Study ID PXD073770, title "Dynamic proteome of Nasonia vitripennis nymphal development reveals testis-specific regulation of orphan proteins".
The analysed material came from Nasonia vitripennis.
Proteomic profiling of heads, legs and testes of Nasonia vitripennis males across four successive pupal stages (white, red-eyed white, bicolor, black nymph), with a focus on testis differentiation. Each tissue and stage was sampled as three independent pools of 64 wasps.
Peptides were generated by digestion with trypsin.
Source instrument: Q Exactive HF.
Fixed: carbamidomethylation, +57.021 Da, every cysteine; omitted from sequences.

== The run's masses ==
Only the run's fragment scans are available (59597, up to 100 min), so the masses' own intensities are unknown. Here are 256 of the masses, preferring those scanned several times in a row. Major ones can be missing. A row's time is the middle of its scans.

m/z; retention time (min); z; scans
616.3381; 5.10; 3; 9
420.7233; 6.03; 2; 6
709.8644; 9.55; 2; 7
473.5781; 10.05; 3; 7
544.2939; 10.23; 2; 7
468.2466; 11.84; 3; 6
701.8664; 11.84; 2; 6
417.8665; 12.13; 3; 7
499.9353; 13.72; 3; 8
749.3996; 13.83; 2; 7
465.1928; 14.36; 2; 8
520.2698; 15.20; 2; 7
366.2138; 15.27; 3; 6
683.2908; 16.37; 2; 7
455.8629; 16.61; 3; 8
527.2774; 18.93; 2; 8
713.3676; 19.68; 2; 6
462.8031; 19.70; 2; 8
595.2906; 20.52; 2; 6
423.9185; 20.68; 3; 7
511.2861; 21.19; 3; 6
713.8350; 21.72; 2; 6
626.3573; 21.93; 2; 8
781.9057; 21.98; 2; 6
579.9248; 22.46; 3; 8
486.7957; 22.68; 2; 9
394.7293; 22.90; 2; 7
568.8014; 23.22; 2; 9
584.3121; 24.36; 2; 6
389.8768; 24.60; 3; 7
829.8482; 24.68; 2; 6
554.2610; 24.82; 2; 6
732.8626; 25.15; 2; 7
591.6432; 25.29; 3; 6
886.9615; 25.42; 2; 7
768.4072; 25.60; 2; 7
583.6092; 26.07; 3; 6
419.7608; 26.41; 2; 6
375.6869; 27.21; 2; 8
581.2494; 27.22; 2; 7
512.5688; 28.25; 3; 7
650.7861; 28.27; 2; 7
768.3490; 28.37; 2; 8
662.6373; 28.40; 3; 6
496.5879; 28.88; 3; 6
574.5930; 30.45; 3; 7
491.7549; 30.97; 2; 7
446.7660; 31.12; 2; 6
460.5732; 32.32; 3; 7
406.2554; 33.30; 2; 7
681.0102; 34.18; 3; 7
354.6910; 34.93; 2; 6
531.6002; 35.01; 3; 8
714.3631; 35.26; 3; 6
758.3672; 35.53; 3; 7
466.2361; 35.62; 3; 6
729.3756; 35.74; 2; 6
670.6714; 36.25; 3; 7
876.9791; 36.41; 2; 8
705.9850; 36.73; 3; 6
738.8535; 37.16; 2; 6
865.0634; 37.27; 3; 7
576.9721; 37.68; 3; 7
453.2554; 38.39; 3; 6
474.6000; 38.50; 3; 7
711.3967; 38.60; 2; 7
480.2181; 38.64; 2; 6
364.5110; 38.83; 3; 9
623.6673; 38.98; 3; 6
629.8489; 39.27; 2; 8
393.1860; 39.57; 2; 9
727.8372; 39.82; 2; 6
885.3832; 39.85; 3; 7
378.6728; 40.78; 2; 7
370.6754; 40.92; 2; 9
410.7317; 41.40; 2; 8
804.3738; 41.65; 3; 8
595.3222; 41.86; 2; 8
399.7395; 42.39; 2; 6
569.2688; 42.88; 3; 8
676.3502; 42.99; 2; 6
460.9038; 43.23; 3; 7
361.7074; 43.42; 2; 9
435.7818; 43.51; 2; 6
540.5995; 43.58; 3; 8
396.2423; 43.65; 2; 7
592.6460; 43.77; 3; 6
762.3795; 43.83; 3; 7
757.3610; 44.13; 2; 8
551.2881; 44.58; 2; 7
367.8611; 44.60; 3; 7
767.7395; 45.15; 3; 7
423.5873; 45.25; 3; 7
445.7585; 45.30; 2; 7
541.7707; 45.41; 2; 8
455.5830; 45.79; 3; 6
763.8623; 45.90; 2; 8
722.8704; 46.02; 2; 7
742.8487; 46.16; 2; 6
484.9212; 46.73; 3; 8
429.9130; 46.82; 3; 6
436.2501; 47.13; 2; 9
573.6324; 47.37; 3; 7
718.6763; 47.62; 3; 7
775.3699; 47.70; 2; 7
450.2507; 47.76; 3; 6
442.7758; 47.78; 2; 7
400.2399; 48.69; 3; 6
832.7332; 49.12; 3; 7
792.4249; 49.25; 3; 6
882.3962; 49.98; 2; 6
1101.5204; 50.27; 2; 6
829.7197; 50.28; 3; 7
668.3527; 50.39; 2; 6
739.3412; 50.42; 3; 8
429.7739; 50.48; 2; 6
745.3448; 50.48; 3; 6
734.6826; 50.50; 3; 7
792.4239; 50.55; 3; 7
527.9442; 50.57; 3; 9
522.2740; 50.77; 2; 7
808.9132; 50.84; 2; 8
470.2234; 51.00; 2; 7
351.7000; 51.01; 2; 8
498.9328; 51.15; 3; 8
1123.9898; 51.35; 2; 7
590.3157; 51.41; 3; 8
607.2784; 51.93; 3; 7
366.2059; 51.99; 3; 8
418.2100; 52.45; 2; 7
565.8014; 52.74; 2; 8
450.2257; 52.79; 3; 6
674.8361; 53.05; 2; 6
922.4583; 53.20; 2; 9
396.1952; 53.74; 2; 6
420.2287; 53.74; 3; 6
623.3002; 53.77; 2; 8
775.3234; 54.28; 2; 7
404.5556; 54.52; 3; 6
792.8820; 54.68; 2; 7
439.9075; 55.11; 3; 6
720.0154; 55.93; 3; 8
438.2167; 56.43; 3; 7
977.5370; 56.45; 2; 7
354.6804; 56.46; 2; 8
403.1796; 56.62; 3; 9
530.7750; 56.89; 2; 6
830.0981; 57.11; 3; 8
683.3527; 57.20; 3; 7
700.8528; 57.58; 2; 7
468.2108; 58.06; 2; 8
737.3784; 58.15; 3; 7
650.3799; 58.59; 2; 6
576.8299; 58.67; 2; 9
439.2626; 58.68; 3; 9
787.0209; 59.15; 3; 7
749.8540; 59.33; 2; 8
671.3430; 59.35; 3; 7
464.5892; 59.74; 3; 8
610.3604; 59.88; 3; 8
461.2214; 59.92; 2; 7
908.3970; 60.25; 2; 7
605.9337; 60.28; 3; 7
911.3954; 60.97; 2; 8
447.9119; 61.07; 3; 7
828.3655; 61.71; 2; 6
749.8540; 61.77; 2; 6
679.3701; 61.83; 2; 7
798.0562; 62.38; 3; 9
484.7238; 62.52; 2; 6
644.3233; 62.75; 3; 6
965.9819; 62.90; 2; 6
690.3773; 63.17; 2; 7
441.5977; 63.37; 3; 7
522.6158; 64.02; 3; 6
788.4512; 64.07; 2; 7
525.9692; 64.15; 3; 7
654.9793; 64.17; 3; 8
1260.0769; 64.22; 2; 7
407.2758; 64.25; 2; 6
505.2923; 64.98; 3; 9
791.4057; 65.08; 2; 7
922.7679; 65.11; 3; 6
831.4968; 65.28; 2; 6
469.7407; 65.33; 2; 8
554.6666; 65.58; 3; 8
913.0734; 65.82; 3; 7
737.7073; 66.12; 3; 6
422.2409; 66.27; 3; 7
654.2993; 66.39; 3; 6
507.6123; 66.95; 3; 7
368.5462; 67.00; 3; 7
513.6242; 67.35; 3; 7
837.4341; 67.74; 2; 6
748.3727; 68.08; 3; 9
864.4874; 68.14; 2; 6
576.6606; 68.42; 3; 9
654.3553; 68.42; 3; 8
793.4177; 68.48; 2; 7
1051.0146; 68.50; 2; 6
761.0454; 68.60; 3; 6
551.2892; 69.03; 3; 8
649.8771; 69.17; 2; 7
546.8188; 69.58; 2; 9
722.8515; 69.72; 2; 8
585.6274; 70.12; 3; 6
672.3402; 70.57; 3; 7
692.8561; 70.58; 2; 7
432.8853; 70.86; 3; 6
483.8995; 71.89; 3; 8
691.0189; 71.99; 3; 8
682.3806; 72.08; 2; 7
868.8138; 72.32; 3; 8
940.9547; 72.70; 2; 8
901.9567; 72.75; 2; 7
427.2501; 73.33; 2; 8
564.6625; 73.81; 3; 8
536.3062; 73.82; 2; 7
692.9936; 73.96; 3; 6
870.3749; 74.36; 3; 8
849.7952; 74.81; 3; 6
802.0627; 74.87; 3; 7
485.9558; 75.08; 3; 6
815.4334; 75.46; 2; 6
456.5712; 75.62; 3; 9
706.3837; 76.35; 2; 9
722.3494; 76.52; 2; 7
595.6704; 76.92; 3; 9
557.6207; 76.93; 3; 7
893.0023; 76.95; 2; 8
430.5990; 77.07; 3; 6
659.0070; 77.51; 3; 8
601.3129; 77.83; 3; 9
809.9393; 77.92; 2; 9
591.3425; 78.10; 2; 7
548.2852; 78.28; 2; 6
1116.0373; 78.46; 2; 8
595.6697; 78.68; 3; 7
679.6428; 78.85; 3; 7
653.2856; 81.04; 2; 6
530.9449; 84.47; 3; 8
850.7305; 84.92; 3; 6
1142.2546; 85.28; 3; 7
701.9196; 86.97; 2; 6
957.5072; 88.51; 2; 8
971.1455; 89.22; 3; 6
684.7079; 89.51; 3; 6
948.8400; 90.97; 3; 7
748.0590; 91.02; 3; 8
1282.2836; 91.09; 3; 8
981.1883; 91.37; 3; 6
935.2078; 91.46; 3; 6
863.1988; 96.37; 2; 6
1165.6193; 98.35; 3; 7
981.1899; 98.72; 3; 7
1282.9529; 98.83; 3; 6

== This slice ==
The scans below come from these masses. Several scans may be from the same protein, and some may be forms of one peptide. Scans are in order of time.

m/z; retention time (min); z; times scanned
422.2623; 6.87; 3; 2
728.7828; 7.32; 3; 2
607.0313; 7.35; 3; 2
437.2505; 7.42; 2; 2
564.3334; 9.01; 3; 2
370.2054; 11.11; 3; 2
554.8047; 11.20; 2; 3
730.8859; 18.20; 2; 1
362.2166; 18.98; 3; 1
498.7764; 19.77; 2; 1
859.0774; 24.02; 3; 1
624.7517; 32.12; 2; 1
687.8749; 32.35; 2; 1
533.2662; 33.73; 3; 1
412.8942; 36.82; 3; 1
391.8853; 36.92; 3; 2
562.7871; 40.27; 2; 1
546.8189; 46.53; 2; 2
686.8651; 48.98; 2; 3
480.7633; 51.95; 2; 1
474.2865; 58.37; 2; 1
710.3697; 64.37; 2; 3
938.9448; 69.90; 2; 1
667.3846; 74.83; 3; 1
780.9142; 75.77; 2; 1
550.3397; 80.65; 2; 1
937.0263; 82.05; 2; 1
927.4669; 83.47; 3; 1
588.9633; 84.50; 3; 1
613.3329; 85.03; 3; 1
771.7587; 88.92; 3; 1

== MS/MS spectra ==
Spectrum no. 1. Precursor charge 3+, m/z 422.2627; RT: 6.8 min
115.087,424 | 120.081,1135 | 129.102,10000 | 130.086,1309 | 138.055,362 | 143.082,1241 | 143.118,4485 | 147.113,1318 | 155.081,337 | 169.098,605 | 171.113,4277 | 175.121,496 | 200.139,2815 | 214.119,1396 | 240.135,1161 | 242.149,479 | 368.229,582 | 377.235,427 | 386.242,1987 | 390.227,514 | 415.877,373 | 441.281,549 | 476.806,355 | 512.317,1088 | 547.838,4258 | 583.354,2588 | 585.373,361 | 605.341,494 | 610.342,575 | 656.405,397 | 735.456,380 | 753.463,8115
Sequence: VAAAAKPAAKPAAK
Conf.: 0.99
Protein: Large ribosomal subunit protein uL23 N-terminal domain-containing protein (100119686, A0A7M7M2D1)
Marked peaks: y1-H2O 129.10 | y8 753.46 | a2 143.12 | b2 171.11 | y12^2 547.84 | y2-H2O 200.14 | y13^2 583.35 | y4 386.24 | int AAA 214.12 | y1 147.11 | y1-NH3 130.09 | int AA 143.08 | int PAA 240.14 | b6 512.32 | int PA 169.10 | y4-H2O 368.23 | y9^2 441.28 | b3 242.15 | y8^2 377.24 | int AA-CO 115.09 | y7 656.41 | y6 585.37 | y10^2 476.81

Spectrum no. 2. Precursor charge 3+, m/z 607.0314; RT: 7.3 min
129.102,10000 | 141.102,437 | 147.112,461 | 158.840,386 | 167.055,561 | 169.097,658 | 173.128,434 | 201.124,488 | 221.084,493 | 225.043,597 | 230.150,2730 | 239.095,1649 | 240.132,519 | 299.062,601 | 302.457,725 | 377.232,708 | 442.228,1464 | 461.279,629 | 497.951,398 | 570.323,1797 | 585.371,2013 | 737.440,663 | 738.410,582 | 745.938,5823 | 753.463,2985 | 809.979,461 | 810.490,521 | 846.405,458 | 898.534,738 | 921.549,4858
Sequence: VTKPSEKKPAPAPAAAKK
Conf.: 0.90
Protein: Large ribosomal subunit protein uL23 N-terminal domain-containing protein (100119686, A0A7M7M2D1)
Marked peaks: y1-H2O 129.10 | y15^2 745.94 | y10 921.55 | y8 753.46 | int TK 230.15 | y6 585.37 | int PSEKK 570.32 | int KPSE 442.23 | b8 898.53 | y8^2 377.23 | int PA 169.10 | y10^2 461.28 | int APA 240.13 | b2 201.12 | y1 147.11 | y16^2 809.98 | int PA-CO 141.10 | a2 173.13

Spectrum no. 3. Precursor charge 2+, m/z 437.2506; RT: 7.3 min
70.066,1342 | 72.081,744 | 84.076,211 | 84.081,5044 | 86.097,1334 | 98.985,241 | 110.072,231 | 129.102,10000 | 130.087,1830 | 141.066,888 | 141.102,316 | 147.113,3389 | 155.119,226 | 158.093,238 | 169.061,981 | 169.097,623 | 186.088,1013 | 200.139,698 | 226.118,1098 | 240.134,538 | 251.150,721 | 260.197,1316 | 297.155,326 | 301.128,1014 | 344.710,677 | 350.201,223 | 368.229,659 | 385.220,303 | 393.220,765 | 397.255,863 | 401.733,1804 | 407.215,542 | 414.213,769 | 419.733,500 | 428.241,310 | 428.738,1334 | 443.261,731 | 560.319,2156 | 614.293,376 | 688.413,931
Sequence: ANKYHIK
Conf.: 0.99
Protein: Large ribosomal subunit protein uL23 N-terminal domain-containing protein (100119686, A0A7M7M2D1)
Marked peaks: y1-H2O 129.10 | immonium K-NH3 84.08 | y1 147.11 | y4 560.32 | y1-NH3 130.09 | y6^2 401.73 | immonium L/I 86.10 | p-NH3^2 428.74 | y2 260.20 | int YH 301.13 | b2 186.09 | b2-NH3 169.06 | y5 688.41 | y3 397.26 | int YHI 414.21 | y6-NH3^2 393.22 | int HI 251.15 | y5^2 344.71 | b3-NH3 297.16 | p-H2O^2 428.24 | a2 158.09 | immonium H 110.07

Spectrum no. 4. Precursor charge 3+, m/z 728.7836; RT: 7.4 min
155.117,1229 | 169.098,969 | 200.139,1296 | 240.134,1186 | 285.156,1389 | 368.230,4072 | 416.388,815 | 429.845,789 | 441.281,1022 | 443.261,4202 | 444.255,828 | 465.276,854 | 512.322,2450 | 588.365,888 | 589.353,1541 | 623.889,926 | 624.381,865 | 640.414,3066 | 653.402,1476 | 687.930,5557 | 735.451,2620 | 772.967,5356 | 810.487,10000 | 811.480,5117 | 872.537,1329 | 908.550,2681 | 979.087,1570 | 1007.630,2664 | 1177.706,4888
Sequence: KVAAAAKPAAKPAAKPAAKPAQK
Conf.: 0.90
Protein: Large ribosomal subunit protein uL23 N-terminal domain-containing protein (100119686, A0A7M7M2D1)
Marked peaks: y8 810.49 | b15^2 687.93 | y16^2 772.97 | y12 1177.71 | y4 443.26 | int AAKP 368.23 | b7 640.41 | b11 1007.63 | b6 512.32 | y21^2 979.09 | y12^2 589.35 | y13^2 653.40 | int AAAA 285.16 | y18^2 872.54 | int AK 200.14 | int PAA 240.13 | b5 441.28 | int PA 169.10 | b14^2 623.89 | b13^2 588.37

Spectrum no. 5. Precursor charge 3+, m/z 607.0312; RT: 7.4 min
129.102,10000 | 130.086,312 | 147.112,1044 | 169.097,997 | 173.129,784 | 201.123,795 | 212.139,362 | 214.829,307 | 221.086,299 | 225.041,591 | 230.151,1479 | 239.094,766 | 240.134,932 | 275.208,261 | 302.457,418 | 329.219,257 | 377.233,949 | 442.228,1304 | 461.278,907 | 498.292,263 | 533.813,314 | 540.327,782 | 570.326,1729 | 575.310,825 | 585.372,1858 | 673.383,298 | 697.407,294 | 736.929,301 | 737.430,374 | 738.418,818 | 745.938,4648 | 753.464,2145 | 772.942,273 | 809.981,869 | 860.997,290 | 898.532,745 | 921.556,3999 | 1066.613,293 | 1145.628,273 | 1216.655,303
Same precursor as scan 2 and at about the same time. Recurring here: that scan's y1, y6, y8, y8^2, y10, y10^2, y15^2 and y16^2.
Sequence: VTKPSEKKPAPAPAAAKK
Conf.: 0.99
Protein: Large ribosomal subunit protein uL23 N-terminal domain-containing protein (100119686, A0A7M7M2D1)
Marked peaks: y1-H2O 129.10 | y15^2 745.94 | y10 921.56 | y8 753.46 | y6 585.37 | int PSEKK 570.33 | int TK 230.15 | int KPSE 442.23 | y1 147.11 | int PA 169.10 | y8^2 377.23 | int APA 240.13 | y10^2 461.28 | y16^2 809.98 | b2 201.12 | a2 173.13 | y16^3 540.33 | b8 898.53 | b15^2 737.43 | int TK-H2O 212.14 | b10^2 533.81 | y1-NH3 130.09 | y15-H2O^2 736.93 | y14^2 697.41 | b10 1066.61 | b16^2 772.94 | b9^2 498.29 | y2 275.21 | b3 329.22

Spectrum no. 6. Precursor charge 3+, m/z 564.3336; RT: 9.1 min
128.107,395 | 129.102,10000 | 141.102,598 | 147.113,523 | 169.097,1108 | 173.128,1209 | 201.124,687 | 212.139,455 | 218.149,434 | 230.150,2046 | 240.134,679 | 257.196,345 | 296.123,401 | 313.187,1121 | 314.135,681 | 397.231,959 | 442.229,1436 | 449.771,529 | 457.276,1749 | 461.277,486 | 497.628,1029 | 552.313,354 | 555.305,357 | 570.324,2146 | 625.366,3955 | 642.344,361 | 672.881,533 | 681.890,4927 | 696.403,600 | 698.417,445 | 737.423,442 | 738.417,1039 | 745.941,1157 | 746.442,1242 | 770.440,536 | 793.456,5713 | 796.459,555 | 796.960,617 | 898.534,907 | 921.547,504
Against scan 5, the neutral mass is about 128.09 Da lighter. Shared peaks include scan 5's b2, b8, b15^2 and y1. Moved by the same mass, divided by the ion's charge: that scan's y6 to 457.28 (y5 here), y8 to 625.37 (y7 here), y8^2 to 313.19 (y7^2 here), y10 to 793.46 (y9 here), y10^2 to 397.23 (y9^2 here).
Sequence: VTKPSEKKPAPAPAAAK
Conf.: 0.99
Protein: Large ribosomal subunit protein uL23 N-terminal domain-containing protein (100119686, A0A7M7M2D1)
Marked peaks: y1-H2O 129.10 | y9 793.46 | y14^2 681.89 | y7 625.37 | int PSEKK 570.32 | int TK 230.15 | y5 457.28 | int KPSE 442.23 | y15^2 isotope 746.44 | a2 173.13 | y15^2 745.94 | y7^2 313.19 | int PA 169.10 | y15^3 497.63 | y9^2 397.23 | b8 898.53 | b2 201.12 | int PSE 314.14 | int APA 240.13 | y16^2 isotope 796.96 | y8 696.40 | int PA-CO 141.10 | y16^2 796.46 | b7 770.44 | y14-H2O^2 672.88 | b8^2 449.77 | y1 147.11 | y10 921.55 | y10^2 461.28 | int TK-H2O 212.14 | b15^2 737.42 | y2 218.15 | int PSE-H2O 296.12 | b6 642.34 | int KK 257.20

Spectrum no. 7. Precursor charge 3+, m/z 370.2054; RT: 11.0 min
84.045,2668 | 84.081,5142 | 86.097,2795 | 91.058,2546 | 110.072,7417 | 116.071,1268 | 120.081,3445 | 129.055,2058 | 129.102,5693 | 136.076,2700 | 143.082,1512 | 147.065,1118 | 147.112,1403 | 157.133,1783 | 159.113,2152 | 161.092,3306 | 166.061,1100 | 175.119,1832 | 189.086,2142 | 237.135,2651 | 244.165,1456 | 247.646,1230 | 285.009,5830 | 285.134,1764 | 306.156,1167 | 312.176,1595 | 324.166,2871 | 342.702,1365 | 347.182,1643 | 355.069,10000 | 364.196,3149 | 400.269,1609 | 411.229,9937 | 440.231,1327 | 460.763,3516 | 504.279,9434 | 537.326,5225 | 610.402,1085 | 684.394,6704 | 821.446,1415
Sequence: TSVHFHRPK
Conf.: 0.99
Protein: Large ribosomal subunit protein uL23 N-terminal domain-containing protein (100119686, A0A7M7M2D1)
Marked peaks: y6^2 411.23 | y8^2 504.28 | immonium H 110.07 | y5 684.39 | y1-H2O 129.10 | y4 537.33 | immonium K-NH3 84.08 | y7^2 460.76 | immonium F 120.08 | a2 161.09 | p-H2O^3 364.20 | int SVH 324.17 | int VH 237.14 | b2 189.09 | int HF 285.13 | y3 400.27 | y2 244.17 | y6 821.45 | y1 147.11 | y5^2 342.70 | int SVH-H2O 306.16

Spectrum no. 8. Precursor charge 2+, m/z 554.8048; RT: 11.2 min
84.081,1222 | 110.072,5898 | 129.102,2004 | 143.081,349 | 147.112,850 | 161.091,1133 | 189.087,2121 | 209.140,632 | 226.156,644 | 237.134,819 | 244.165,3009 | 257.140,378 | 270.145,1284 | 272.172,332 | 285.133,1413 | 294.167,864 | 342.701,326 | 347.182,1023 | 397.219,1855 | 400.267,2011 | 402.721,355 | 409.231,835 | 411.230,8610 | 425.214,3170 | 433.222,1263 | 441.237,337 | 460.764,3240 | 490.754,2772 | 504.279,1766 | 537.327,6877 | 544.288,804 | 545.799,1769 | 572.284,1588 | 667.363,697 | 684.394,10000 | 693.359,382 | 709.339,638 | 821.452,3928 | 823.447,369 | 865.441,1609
The same neutral mass as scan 7, in a different charge state and at about the same time. Recurring here: that scan's y3, y4, y5, y5^2, y6, y6^2, y7^2 and y8^2.
Sequence: TSVHFHRPK
Conf.: 0.99
Protein: Large ribosomal subunit protein uL23 N-terminal domain-containing protein (100119686, A0A7M7M2D1)
Marked peaks: y5 684.39 | y6^2 411.23 | y4 537.33 | immonium H 110.07 | y6 821.45 | y7^2 460.76 | b4 425.21 | y2 244.17 | b2 189.09 | y3 400.27 | y1-H2O 129.10 | a4 397.22 | p-H2O^2 545.80 | y8^2 504.28 | b7 865.44 | b5 572.28 | int HF 285.13 | b3-H2O 270.15 | b7^2 433.22 | immonium K-NH3 84.08 | a2 161.09 | int HR 294.17 | y1 147.11 | int VH 237.13 | a5 544.29 | y5-NH3 667.36 | y2-H2O 226.16 | b6 709.34 | int VH-CO 209.14 | int HF-CO 257.14 | int FHR 441.24 | y5^2 342.70

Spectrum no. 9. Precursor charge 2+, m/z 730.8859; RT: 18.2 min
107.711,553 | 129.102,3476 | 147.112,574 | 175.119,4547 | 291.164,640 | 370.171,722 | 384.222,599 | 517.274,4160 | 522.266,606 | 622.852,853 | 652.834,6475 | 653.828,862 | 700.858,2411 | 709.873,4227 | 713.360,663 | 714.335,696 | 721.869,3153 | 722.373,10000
Sequence: not identified

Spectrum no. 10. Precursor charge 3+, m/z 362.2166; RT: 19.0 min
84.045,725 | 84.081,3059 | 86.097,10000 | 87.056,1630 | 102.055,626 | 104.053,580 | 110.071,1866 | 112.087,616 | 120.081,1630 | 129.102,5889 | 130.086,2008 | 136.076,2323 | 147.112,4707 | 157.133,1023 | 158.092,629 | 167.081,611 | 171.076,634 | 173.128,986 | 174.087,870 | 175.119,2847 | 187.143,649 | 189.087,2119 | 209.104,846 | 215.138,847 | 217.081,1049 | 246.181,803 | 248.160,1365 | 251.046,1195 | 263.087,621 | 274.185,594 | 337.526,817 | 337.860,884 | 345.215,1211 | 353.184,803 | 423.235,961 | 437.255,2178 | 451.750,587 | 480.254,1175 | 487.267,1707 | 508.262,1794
Sequence: LSNKSPLPTK
Conf.: 0.55
Could also be: something unlisted (0.45)
Protein: Flavin-containing monooxygenase (100119771, A0A7M7G497), if the peptide is right
Marked peaks: immonium L/I 86.10 | y1-H2O 129.10 | y1 147.11 | immonium K-NH3 84.08 | y1-NH3 130.09 | immonium N 87.06 | y2 248.16 | y3 345.22 | a2 173.13

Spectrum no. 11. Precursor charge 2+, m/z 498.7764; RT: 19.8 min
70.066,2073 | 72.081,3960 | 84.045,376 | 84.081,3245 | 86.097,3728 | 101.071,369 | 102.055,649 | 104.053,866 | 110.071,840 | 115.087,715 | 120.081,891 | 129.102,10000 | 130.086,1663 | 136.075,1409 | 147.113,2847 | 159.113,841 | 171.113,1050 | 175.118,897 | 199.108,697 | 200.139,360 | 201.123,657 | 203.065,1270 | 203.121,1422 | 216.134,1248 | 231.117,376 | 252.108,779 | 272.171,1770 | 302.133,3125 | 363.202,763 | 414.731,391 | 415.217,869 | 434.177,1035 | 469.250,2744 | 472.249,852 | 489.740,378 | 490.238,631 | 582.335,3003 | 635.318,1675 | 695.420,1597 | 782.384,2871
Sequence: SDVIIGAGHK
Conf.: 0.99
Protein: Importin N-terminal domain-containing protein (100121570, A0A7M7G6M4)
Marked peaks: y1-H2O 129.10 | immonium V 72.08 | immonium L/I 86.10 | immonium K-NH3 84.08 | b3 302.13 | y6 582.34 | y1 147.11 | y5 469.25 | y1-NH3 130.09 | y7 695.42 | b2 203.07 | b4 415.22 | immonium H 110.07
Likely also present: SKFYAEPR (2+, m/z 499.26): y1 175.12 | b2 216.13 | y2 272.17 | b3 363.20 | y4 472.25 | y5 635.32 | y6 782.38

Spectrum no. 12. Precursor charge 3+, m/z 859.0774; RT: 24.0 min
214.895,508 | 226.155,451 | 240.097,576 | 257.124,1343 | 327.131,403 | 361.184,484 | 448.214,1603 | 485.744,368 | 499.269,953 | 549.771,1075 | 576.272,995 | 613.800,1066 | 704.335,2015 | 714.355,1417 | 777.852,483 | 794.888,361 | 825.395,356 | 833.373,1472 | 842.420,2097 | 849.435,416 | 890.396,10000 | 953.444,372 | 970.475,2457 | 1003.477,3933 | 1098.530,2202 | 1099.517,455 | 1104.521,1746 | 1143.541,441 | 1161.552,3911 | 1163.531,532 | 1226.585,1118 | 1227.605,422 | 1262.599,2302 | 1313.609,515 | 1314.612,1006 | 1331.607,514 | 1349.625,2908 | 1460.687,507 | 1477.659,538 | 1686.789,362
Sequence: KPCLSQQQQQSTGTLGEQQSGER
Conf.: 0.99
Protein: protein kinase C (A0A7M7QAV5)
Marked peaks: y8 890.40 | y9 1003.48 | y11 1161.55 | y13 1349.63 | b8 970.48 | y12 1262.60 | b9 1098.53 | b7 842.42 | y6 704.34 | y10 1104.52 | y4 448.21 | y7 833.37 | b6 714.36 | int QQ 257.12 | b10 1226.59 | b9^2 549.77 | b10^2 613.80 | y5 576.27 | b4 499.27 | y14 1477.66 | b11 1313.61 | y13-H2O 1331.61 | y14-NH3 1460.69 | y3 361.18 | b20-NH3^2 1099.52 | b2 226.16 | y11-H2O 1143.54 | b8-NH3 953.44 | b8^2 485.74 | b7-NH3 825.40

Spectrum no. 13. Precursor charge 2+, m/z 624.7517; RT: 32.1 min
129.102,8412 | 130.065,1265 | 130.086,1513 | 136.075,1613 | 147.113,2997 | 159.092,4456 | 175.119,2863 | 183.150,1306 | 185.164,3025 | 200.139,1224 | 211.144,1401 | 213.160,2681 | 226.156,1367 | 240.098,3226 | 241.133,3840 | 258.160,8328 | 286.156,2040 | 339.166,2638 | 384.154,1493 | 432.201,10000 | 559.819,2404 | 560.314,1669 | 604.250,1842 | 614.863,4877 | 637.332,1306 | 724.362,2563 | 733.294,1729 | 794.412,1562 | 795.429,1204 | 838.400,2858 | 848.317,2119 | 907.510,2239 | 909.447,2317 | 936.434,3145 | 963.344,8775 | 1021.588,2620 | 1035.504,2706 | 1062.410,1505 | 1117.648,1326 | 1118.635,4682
Sequence: WVDDEGDPCR
Conf.: 0.99
Protein: protein kinase C (A0A7M7QAV5)
Marked peaks: y3 432.20 | y8 963.34 | a2 258.16 | immonium W 159.09 | y1 175.12 | y7 848.32 | b2 286.16 | y5 604.25 | y6 733.29 | y9 1062.41

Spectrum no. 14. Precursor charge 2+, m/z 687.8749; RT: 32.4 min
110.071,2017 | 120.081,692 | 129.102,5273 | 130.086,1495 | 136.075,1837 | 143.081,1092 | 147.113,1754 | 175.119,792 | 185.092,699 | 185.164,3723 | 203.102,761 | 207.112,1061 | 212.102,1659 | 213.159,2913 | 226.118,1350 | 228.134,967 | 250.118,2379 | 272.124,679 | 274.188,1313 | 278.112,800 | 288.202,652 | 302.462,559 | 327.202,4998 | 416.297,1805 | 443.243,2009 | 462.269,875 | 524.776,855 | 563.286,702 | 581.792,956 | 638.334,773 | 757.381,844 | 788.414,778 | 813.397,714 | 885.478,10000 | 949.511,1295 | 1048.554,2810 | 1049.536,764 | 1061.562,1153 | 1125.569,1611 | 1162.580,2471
Sequence: VLNYPQEDIRK
Conf.: 0.99
Protein: Importin N-terminal domain-containing protein (100121570, A0A7M7G6M4)
Marked peaks: y7 885.48 | y1-H2O 129.10 | b3 327.20 | a2 185.16 | b2 213.16 | y8 1048.55 | y9 1162.58 | int NY-CO 250.12 | y7^2 443.24 | immonium Y 136.08 | y3 416.30 | y1 147.11 | y1-NH3 130.09 | int PQ 226.12 | int LN 228.13 | y9^2 581.79 | y8^2 524.78 | int NY 278.11 | y6 788.41 | y10^2 638.33

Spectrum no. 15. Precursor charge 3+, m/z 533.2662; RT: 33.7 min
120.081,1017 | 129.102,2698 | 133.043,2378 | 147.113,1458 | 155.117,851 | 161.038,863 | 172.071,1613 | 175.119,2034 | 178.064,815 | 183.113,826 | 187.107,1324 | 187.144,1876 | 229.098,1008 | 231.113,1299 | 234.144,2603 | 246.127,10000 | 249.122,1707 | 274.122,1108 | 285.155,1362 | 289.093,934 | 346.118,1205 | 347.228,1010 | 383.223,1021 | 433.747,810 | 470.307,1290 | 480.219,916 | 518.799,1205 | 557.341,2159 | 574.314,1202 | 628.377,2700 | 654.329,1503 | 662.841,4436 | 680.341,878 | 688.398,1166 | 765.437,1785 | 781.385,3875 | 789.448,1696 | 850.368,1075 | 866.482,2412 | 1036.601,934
Sequence: CICQGITHASPVVR
Conf.: 0.90
Protein: Importin N-terminal domain-containing protein (100121570, A0A7M7G6M4)
Marked peaks: a2 246.13 | y12^2 662.84 | y6 628.38 | y8 866.48 | a1 133.04 | y5 557.34 | y1 175.12 | y7 765.44 | y12-NH3^2 654.33 | y4 470.31 | int CQG 346.12 | y10^2 518.80 | y11-NH3^2 574.31 | b2 274.12 | y7^2 383.22 | y10 1036.60 | y8^2 433.75

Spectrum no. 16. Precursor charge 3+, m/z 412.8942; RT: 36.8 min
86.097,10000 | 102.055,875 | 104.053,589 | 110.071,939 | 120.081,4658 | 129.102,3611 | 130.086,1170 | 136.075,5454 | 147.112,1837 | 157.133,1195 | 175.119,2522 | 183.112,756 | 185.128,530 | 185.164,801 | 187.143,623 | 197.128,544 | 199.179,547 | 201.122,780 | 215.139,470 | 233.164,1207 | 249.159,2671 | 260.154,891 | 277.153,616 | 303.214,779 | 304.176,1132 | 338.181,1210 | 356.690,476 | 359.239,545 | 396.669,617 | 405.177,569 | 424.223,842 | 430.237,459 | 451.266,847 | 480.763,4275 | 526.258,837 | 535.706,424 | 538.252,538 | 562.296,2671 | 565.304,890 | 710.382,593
Sequence: LYLNVDTSRR
Conf.: 0.80
Could also be: something unlisted (0.20)
Marked peaks: immonium L/I 86.10 | immonium Y 136.08 | y8^2 480.76 | a2 249.16 | y9^2 562.30 | y1 175.12 | y4^2 260.15 | y7^2 424.22 | b2 277.15

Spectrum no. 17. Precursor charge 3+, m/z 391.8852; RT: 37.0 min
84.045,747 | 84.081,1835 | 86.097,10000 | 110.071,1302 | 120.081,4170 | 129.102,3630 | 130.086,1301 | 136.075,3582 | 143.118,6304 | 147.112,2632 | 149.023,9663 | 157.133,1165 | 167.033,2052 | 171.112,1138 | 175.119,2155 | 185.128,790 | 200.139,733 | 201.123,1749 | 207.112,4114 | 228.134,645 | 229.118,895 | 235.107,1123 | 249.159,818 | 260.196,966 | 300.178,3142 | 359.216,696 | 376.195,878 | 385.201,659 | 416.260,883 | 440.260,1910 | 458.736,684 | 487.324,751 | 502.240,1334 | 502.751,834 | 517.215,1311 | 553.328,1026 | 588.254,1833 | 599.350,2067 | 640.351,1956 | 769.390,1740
Sequence: NRMDAVNIIK
Conf.: 0.99
Protein: Large ribosomal subunit protein uL23 N-terminal domain-containing protein (100119686, A0A7M7M2D1)
Marked peaks: immonium L/I 86.10 | y1-H2O 129.10 | y1 147.11 | immonium K-NH3 84.08 | b5 588.25 | b4 517.22 | y1-NH3 130.09 | y2 260.20 | y4 487.32

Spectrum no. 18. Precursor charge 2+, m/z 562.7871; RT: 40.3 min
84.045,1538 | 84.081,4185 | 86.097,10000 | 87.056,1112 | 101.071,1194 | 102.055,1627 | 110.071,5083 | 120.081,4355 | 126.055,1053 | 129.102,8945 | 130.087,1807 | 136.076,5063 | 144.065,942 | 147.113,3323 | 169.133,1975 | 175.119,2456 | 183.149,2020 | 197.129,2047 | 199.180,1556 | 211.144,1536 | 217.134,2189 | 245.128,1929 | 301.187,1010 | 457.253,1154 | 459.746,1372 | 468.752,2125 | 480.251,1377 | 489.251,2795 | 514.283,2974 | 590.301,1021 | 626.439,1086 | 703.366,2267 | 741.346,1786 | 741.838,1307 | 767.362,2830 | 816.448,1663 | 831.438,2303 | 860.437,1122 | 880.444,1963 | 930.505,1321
Sequence: FPLTTEAAM(+15.99)K
Conf.: 0.99
Protein: Large ribosomal subunit protein uL23 N-terminal domain-containing protein (100119686, A0A7M7M2D1)
Marked peaks: immonium L/I 86.10 | y1-H2O 129.10 | immonium F 120.08 | immonium K-NH3 84.08 | y1 147.11 | y7 767.36 | y9^2 489.25 | y7-CH4SO 703.37 | a2 217.13 | y8 880.44 | b2 245.13 | y1-NH3 130.09 | y8-CH4SO 816.45 | immonium E 102.06 | immonium E-H2O 84.05 | y9-H2O^2 480.25 | y9-CH4SO^2 457.25 | y3-CH4SO 301.19

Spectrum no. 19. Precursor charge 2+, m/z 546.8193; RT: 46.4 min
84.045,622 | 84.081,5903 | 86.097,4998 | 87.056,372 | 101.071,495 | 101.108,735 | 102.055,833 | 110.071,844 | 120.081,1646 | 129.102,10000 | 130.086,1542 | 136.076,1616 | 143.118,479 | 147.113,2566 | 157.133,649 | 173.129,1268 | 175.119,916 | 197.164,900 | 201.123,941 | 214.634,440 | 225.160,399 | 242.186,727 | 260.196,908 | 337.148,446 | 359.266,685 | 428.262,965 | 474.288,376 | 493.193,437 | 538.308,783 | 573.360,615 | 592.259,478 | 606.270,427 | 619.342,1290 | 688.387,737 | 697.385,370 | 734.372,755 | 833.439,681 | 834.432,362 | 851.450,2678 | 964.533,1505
Sequence: KLYDVDVLK
Conf.: 0.99
Protein: Large ribosomal subunit protein uL23 N-terminal domain-containing protein (100119686, A0A7M7M2D1)
Marked peaks: y1-H2O 129.10 | immonium K-NH3 84.08 | immonium L/I 86.10 | y7 851.45 | y1 147.11 | immonium Y 136.08 | y1-NH3 130.09 | y8 964.53 | b5 619.34 | y2 260.20 | p-NH3^2 538.31 | b6 734.37 | y6 688.39 | a1 101.11 | b2 242.19 | y3 359.27 | b7 833.44 | y5 573.36 | int YDVD 493.19 | b2-NH3 225.16 | y4 474.29

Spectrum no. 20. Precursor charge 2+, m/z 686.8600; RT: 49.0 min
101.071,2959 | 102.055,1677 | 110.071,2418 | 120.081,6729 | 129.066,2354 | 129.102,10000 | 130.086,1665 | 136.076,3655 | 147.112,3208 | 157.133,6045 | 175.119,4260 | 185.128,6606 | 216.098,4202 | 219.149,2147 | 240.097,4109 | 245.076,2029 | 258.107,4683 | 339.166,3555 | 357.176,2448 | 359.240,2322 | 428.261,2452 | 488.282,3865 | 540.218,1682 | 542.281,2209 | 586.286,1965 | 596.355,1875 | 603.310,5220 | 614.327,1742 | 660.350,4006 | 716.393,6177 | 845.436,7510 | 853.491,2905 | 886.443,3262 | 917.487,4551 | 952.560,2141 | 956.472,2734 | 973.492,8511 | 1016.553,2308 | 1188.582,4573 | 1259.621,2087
Sequence: IASQQELDEALR
Conf.: 0.99
Protein: protein kinase C (A0A7M7QAV5)
Marked peaks: y8 973.49 | y7 845.44 | b2 185.13 | y6 716.39 | a2 157.13 | y5 603.31 | y10 1188.58 | y1 175.12 | int SQ 216.10 | y4 488.28 | immonium Q 101.07 | y8-NH3 956.47 | y3 359.24 | y11 1259.62 | int DE 245.08 | y5-NH3 586.29 | immonium E 102.06
Likely also present: EQVVGSLPQM(+15.99)IR (2+, m/z 686.87): b2 258.11 | b3 357.18 | y5 660.35 | y8 917.49 | y9 1016.55

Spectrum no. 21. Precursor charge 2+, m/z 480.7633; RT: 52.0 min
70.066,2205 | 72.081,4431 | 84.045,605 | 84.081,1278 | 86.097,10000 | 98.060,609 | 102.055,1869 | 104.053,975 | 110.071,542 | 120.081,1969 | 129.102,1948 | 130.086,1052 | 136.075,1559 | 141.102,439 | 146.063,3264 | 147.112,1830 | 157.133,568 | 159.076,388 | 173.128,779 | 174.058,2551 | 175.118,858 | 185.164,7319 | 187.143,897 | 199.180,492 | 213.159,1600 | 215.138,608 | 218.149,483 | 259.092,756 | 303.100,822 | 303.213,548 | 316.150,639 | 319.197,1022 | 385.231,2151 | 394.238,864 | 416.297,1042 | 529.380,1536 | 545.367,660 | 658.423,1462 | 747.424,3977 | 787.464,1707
Sequence: (+42.01)-MEEIIRK
Conf.: 0.99
Protein: Importin N-terminal domain-containing protein (100121570, A0A7M7G6M4)
Marked peaks: immonium L/I 86.10 | a1 146.06 | b1 174.06 | y6-H2O^2 385.23 | y1-H2O 129.10 | immonium E 102.06 | y1 147.11 | y6 787.46 | y4 529.38 | y5 658.42 | immonium K-NH3 84.08 | y1-NH3 130.09 | y3 416.30 | immonium M 104.05 | y6^2 394.24 | b2 303.10 | int EE 259.09 | immonium E-H2O 84.05 | y2 303.21

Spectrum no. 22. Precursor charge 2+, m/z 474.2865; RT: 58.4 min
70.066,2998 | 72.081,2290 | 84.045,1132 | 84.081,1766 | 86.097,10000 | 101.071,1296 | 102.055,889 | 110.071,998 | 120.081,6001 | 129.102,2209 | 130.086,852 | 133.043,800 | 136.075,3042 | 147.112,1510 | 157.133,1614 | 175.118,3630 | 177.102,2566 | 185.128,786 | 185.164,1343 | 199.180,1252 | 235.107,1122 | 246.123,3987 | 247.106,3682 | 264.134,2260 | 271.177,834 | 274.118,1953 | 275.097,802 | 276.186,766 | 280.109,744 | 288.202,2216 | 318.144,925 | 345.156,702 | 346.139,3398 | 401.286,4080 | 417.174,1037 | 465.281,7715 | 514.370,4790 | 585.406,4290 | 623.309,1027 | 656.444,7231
Sequence: QYAALLLR
Conf.: 0.99
Protein: Importin N-terminal domain-containing protein (100121570, A0A7M7G6M4)
Marked peaks: immonium L/I 86.10 | p-H2O^2 465.28 | y6 656.44 | y4 514.37 | y5 585.41 | y3 401.29 | y1 175.12 | b3-NH3 346.14 | immonium Y 136.08 | a2 264.13 | y2 288.20 | b2-H2O 274.12 | int AL-CO 157.13 | a1 101.07 | immonium Q-NH3 84.05 | int YA 235.11 | b4-NH3 417.17 | y2-NH3 271.18 | int AL 185.13 | b3-H2O 345.16

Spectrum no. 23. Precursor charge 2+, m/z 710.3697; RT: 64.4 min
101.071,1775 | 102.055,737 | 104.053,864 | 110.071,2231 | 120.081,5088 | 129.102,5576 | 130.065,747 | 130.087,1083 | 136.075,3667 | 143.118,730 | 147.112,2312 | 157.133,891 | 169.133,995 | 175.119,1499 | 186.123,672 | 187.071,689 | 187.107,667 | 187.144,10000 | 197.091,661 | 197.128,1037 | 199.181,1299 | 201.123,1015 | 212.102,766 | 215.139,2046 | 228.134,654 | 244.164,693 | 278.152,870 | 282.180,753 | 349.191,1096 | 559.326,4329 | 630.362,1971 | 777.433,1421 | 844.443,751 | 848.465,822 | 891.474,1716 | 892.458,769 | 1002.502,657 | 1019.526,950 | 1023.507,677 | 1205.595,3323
Sequence: TIGEQNFAPLAMK
Conf.: 0.99
Protein: Importin N-terminal domain-containing protein (100121570, A0A7M7G6M4)
Marked peaks: a2 187.14 | y1-H2O 129.10 | immonium F 120.08 | y5 559.33 | y11 1205.60 | y1 147.11 | b2 215.14 | y6 630.36 | immonium Q 101.07 | y8 891.47 | y7 777.43 | y3 349.19 | y1-NH3 130.09 | b2-H2O 197.13 | y9 1019.53 | y2 278.15 | immonium M 104.05 | int APL 282.18 | immonium E 102.06 | a3 244.16 | int GE 187.07 | y9-NH3 1002.50

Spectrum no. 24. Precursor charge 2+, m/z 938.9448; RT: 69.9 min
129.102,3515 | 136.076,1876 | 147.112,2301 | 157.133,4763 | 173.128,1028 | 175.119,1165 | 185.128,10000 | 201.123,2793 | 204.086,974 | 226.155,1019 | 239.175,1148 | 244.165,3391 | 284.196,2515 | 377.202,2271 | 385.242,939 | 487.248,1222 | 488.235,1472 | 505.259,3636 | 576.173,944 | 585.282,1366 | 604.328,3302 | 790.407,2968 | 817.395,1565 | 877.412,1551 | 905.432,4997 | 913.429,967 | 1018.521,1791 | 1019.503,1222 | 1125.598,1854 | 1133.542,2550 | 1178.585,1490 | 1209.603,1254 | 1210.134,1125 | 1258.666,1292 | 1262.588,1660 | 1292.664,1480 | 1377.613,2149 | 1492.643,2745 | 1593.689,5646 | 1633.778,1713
Sequence: ALVTDDEDIDWVQTEK
Conf.: 0.99
Protein: protein kinase C (A0A7M7QAV5)
Marked peaks: b2 185.13 | y13 1593.69 | y7 905.43 | a2 157.13 | y4 505.26 | y1-H2O 129.10 | y5 604.33 | y6 790.41 | int VT 201.12 | y12 1492.64 | y9 1133.54 | b3 284.20 | y1 147.11 | y3 377.20 | y11 1377.61 | y8 1018.52 | y10 1262.59 | y4-NH3 488.24 | y4-H2O 487.25 | int VT-CO 173.13 | b4 385.24

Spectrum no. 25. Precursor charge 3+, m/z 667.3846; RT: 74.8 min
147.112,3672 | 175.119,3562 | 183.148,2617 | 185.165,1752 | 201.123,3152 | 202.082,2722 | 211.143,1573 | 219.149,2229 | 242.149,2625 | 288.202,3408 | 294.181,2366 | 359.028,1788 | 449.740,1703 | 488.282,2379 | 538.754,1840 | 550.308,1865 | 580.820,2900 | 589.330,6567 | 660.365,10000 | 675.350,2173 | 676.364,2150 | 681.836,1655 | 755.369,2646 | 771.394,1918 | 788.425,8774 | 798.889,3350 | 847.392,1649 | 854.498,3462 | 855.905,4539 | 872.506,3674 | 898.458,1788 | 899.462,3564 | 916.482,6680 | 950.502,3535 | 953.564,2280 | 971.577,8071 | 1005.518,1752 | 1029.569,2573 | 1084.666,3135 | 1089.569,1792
Sequence: KLLVTDTTVIQQATAELR
Conf.: 0.99
Protein: Importin N-terminal domain-containing protein (100121570, A0A7M7G6M4)
Marked peaks: y6 660.37 | y7 788.43 | b9 971.58 | y8 916.48 | y5 589.33 | b8 872.51 | y8-NH3 899.46 | y1 175.12 | b8-H2O 854.50 | y2 288.20 | int VT 201.12 | b10 1084.67 | int IQ 242.15 | y9 1029.57 | y4 488.28 | b9-H2O 953.56 | y7-NH3 771.39 | y8-H2O^2 449.74

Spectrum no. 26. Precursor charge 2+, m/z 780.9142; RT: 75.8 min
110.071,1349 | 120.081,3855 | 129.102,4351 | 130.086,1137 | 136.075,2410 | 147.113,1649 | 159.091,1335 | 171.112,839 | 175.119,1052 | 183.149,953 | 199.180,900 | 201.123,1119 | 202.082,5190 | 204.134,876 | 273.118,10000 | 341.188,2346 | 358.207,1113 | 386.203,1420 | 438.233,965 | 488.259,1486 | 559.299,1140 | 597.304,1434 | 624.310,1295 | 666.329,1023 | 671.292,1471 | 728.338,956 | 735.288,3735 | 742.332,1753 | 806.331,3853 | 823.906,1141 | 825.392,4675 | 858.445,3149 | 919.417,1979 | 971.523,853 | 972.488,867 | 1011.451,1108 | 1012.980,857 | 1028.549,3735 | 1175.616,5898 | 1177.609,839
Sequence: SNAIFGLGELAFHGK
Conf.: 0.99
Protein: Importin N-terminal domain-containing protein (100121570, A0A7M7G6M4)
Marked peaks: b3 273.12 | y11 1175.62 | b2 202.08 | y1-H2O 129.10 | immonium F 120.08 | y10 1028.55 | y8 858.45 | y1 147.11 | y4 488.26 | b4 386.20 | immonium H 110.07 | y5 559.30 | y1-NH3 130.09 | a4 358.21 | y2 204.13 | y9 971.52 | int GL 171.11

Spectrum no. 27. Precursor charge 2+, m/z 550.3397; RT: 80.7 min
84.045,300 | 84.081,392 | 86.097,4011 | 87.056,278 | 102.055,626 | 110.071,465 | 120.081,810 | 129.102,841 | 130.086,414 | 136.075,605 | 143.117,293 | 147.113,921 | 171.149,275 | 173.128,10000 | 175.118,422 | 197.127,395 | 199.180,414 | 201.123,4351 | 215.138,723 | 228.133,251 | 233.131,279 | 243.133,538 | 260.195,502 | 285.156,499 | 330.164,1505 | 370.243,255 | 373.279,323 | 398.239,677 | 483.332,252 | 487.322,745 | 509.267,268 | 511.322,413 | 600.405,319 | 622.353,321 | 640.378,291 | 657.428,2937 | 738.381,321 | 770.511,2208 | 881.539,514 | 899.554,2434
Sequence: SLELGLNLLK
Conf.: 0.99
Protein: Importin N-terminal domain-containing protein (100121570, A0A7M7G6M4)
Marked peaks: a2 173.13 | b2 201.12 | immonium L/I 86.10 | y6 657.43 | y8 899.55 | y7 770.51 | b3 330.16 | y1 147.11 | y1-H2O 129.10 | y4 487.32 | int LE-CO 215.14 | int LGLN 398.24 | immonium E 102.06 | int LE 243.13 | y8-H2O 881.54 | y2 260.20 | int GLN 285.16 | y1-NH3 130.09 | immonium K-NH3 84.08 | y3 373.28 | y5 600.41 | immonium E-H2O 84.05 | immonium N 87.06 | int LN 228.13

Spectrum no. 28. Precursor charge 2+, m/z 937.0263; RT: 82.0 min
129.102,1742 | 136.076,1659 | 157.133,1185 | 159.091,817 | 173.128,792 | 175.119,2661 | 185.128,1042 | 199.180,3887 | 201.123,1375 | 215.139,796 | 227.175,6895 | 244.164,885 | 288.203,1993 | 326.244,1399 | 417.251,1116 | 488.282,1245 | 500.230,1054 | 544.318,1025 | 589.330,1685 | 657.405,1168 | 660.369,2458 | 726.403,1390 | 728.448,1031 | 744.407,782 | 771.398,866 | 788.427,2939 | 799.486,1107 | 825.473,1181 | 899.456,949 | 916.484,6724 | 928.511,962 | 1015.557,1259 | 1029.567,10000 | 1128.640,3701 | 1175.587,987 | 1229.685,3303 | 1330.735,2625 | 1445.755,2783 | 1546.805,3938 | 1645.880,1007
Sequence: LLVTDTTVIQQATAELR via the M+1 peak
Conf.: 0.99
Protein: Importin N-terminal domain-containing protein (100121570, A0A7M7G6M4)
Marked peaks: y9 1029.57 | b2 227.18 | y8 916.48 | y14 1546.81 | a2 199.18 | y10 1128.64 | y11 1229.69 | y7 788.43 | y13 1445.76 | y1 175.12 | y12 1330.74 | y6 660.37 | y2 288.20 | y5 589.33 | b3 326.24 | b7-H2O 726.40 | int VT 201.12 | y4 488.28 | b8-H2O 825.47 | y3 417.25 | y15 1645.88 | y8-NH3 899.46 | y7-NH3 771.40 | int VT-CO 173.13 | b7 744.41

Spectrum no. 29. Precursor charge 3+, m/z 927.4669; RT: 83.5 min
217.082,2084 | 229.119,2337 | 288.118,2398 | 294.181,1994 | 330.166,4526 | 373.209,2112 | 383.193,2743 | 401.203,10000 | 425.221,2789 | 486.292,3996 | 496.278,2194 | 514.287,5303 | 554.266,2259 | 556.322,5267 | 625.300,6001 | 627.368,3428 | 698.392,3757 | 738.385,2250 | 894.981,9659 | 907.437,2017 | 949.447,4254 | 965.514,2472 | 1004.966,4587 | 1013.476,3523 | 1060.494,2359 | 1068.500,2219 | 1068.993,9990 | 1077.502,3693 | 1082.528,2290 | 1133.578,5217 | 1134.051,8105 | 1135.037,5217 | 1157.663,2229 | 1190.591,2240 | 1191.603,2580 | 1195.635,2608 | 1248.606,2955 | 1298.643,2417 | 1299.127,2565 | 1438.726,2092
Sequence: IATDIIQQENTDDETKNLIAEFMK
Conf.: 0.90
Protein: Importin N-terminal domain-containing protein (100121570, A0A7M7G6M4)
Marked peaks: b4 401.20 | y18-NH3^2 1068.99 | y19^2 1134.05 | y5 625.30 | b5 514.29 | y17-NH3^2 1004.97 | int TDI 330.17 | y16^2 949.45 | a5 486.29 | y18^2 1077.50 | y17^2 1013.48 | b6 627.37 | y3 425.22 | b4-H2O 383.19 | y8 965.51 | y22^2 1298.64 | int ATD 288.12 | int DI 229.12 | y4 554.27 | y6 738.39 | y20^2 1190.59 | y18-H2O^2 1068.50 | b5-H2O 496.28 | a4 373.21 | y12 1438.73 | int TD 217.08

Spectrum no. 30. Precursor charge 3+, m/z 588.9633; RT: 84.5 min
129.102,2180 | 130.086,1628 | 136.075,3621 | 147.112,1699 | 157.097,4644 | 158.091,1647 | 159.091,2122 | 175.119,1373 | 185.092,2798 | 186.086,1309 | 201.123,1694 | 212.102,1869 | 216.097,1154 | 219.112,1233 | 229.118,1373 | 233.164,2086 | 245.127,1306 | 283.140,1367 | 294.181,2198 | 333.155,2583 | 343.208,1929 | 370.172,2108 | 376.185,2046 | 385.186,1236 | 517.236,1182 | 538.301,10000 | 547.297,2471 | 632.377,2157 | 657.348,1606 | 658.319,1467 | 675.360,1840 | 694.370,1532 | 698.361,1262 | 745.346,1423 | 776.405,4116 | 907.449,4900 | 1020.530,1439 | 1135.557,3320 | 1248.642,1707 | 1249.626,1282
Sequence: SPNAFLDIMTHPFFK
Conf.: 0.99
Protein: protein kinase C (A0A7M7QAV5)
Marked peaks: y4 538.30 | y7 907.45 | a2 157.10 | y6 776.41 | y9 1135.56 | b2 185.09 | int NAF 333.16 | y2 294.18 | y1-H2O 129.10 | b4 370.17 | int FLD 376.19 | int PN 212.10 | y5 675.36 | y10 1248.64 | y1 147.11 | int LD-CO 201.12 | int NA-CO 158.09 | y1-NH3 130.09 | int PNAFLD 658.32 | y8 1020.53 | b7 745.35 | int LD 229.12 | int PNA 283.14 | int NA 186.09 | int PF 245.13 | y11^2 698.36 | int AF 219.11 | b5 517.24

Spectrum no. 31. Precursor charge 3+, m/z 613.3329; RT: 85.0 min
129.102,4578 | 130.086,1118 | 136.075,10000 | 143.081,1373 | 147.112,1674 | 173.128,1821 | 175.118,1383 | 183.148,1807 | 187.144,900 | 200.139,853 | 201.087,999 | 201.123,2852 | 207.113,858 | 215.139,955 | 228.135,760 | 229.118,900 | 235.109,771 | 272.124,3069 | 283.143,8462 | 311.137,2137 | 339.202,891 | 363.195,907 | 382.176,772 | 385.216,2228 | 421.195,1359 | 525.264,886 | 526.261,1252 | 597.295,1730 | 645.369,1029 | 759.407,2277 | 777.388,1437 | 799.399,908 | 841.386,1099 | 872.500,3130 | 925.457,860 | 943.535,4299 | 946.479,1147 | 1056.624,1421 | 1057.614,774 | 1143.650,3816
Sequence: FYAAEISLALNFLHTK
Conf.: 0.99
Protein: protein kinase C (A0A7M7QAV5)
Marked peaks: immonium Y 136.08 | a2 283.14 | y1-H2O 129.10 | y8 943.54 | y10 1143.65 | y7 872.50 | int AAE 272.12 | int IS 201.12 | y6 759.41 | y3 385.22 | b2 311.14 | int IS-CO 173.13 | y1 147.11 | y9 1056.62 | int AA 143.08 | y1-NH3 130.09 | y5 645.37 | int AE 201.09 | int YA-CO 207.11 | int LN-CO 200.14 | b3 382.18 | int YA 235.11 | int LN 228.14

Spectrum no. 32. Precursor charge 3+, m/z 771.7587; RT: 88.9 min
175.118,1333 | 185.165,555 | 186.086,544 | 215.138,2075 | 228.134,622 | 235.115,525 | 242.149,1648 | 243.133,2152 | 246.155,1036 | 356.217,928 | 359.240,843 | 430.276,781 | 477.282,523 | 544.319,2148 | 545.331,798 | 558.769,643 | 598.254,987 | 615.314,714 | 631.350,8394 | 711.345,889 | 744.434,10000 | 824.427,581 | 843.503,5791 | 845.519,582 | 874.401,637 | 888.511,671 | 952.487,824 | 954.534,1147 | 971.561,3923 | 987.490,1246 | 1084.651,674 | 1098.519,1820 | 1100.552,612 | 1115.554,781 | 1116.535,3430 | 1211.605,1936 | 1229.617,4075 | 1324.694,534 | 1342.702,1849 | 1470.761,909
Sequence: ELIYPHYAEILQVLSNAIAR
Conf.: 0.99
Protein: Importin N-terminal domain-containing protein (100121570, A0A7M7G6M4)
Marked peaks: y7 744.43 | y6 631.35 | y8 843.50 | b10 1229.62 | y9 971.56 | b9 1116.54 | b2 243.13 | y5 544.32 | a2 215.14 | b10-H2O 1211.61 | b11 1342.70 | b9-H2O 1098.52 | int LQ 242.15 | y1 175.12 | b8 987.49 | y9-NH3 954.53 | y2 246.16 | b3 356.22 | b12 1470.76 | int PHYAEI 711.35 | y3 359.24 | y4 430.28 | b10^2 615.31 | y10 1084.65 | b9^2 558.77 | int QV 228.13 | int NA 186.09 | b11-H2O 1324.69 | y9-H2O^2 477.28

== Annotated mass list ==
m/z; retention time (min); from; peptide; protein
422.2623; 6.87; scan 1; VAAAAKPAAKPAAK; Large ribosomal subunit protein uL23 N-terminal domain-containing protein (A0A7M7M2D1)
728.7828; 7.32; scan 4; KVAAAAKPAAKPAAKPAAKPAQK; Large ribosomal subunit protein uL23 N-terminal domain-containing protein (A0A7M7M2D1)
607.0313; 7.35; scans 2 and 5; VTKPSEKKPAPAPAAAKK; Large ribosomal subunit protein uL23 N-terminal domain-containing protein (A0A7M7M2D1)
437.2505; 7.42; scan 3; ANKYHIK; Large ribosomal subunit protein uL23 N-terminal domain-containing protein (A0A7M7M2D1)
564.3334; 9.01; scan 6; VTKPSEKKPAPAPAAAK; Large ribosomal subunit protein uL23 N-terminal domain-containing protein (A0A7M7M2D1)
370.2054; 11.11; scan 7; TSVHFHRPK; Large ribosomal subunit protein uL23 N-terminal domain-containing protein (A0A7M7M2D1)
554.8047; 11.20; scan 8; TSVHFHRPK; Large ribosomal subunit protein uL23 N-terminal domain-containing protein (A0A7M7M2D1)
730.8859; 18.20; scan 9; unknown; -
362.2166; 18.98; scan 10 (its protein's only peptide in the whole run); LSNKSPLPTK (uncertain); Flavin-containing monooxygenase (A0A7M7G497), if the peptide is right (rests on one peptide)
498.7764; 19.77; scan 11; SDVIIGAGHK; Importin N-terminal domain-containing protein (A0A7M7G6M4)
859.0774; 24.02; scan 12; KPCLSQQQQQSTGTLGEQQSGER; protein kinase C (A0A7M7QAV5)
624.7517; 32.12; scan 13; WVDDEGDPCR; protein kinase C (A0A7M7QAV5)
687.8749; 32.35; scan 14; VLNYPQEDIRK; Importin N-terminal domain-containing protein (A0A7M7G6M4)
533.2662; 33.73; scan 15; CICQGITHASPVVR; Importin N-terminal domain-containing protein (A0A7M7G6M4)
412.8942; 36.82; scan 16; LYLNVDTSRR (uncertain); -
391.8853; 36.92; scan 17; NRMDAVNIIK; Large ribosomal subunit protein uL23 N-terminal domain-containing protein (A0A7M7M2D1)
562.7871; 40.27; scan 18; FPLTTEAAM(+15.99)K; Large ribosomal subunit protein uL23 N-terminal domain-containing protein (A0A7M7M2D1)
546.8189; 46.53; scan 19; KLYDVDVLK; Large ribosomal subunit protein uL23 N-terminal domain-containing protein (A0A7M7M2D1)
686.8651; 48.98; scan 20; IASQQELDEALR; protein kinase C (A0A7M7QAV5)
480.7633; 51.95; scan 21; (+42.01)-MEEIIRK; Importin N-terminal domain-containing protein (A0A7M7G6M4)
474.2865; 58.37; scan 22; QYAALLLR; Importin N-terminal domain-containing protein (A0A7M7G6M4)
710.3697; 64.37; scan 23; TIGEQNFAPLAMK; Importin N-terminal domain-containing protein (A0A7M7G6M4)
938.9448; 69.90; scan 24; ALVTDDEDIDWVQTEK; protein kinase C (A0A7M7QAV5)
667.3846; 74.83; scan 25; KLLVTDTTVIQQATAELR; Importin N-terminal domain-containing protein (A0A7M7G6M4)
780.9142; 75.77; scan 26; SNAIFGLGELAFHGK; Importin N-terminal domain-containing protein (A0A7M7G6M4)
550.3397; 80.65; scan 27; SLELGLNLLK; Importin N-terminal domain-containing protein (A0A7M7G6M4)
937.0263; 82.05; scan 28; LLVTDTTVIQQATAELR via the M+1 peak; Importin N-terminal domain-containing protein (A0A7M7G6M4)
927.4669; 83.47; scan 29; IATDIIQQENTDDETKNLIAEFMK; Importin N-terminal domain-containing protein (A0A7M7G6M4)
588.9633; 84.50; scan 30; SPNAFLDIMTHPFFK; protein kinase C (A0A7M7QAV5)
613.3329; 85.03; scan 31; FYAAEISLALNFLHTK; protein kinase C (A0A7M7QAV5)
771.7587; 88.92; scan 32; ELIYPHYAEILQVLSNAIAR; Importin N-terminal domain-containing protein (A0A7M7G6M4)

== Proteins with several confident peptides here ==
- Scans 1, 2, 3, 4, 5, 6, 7, 8, 17, 18 and 19: 9 peptides of Large ribosomal subunit protein uL23 N-terminal domain-containing protein (100119686, A0A7M7M2D1). These scans cover residues 40-79, 133-141, 160-179, 195-201 and 206-214 of its 247 residues.
- Scans 11, 14, 15, 21, 22, 23, 25, 26, 27, 28, 29 and 32: 12 peptides of Importin N-terminal domain-containing protein (100121570, A0A7M7G6M4). These scans cover residues 1-24, 50-57, 391-404, 556-578, 711-721, 786-795, 920-954 and 1029-1052 of its 1082 residues.
- Scans 12, 13, 20, 24, 30 and 31: 6 peptides of protein kinase C (A0A7M7QAV5). These scans cover residues 106-127, 224-246, 350-365, 419-434 and 572-586 of its 659 residues.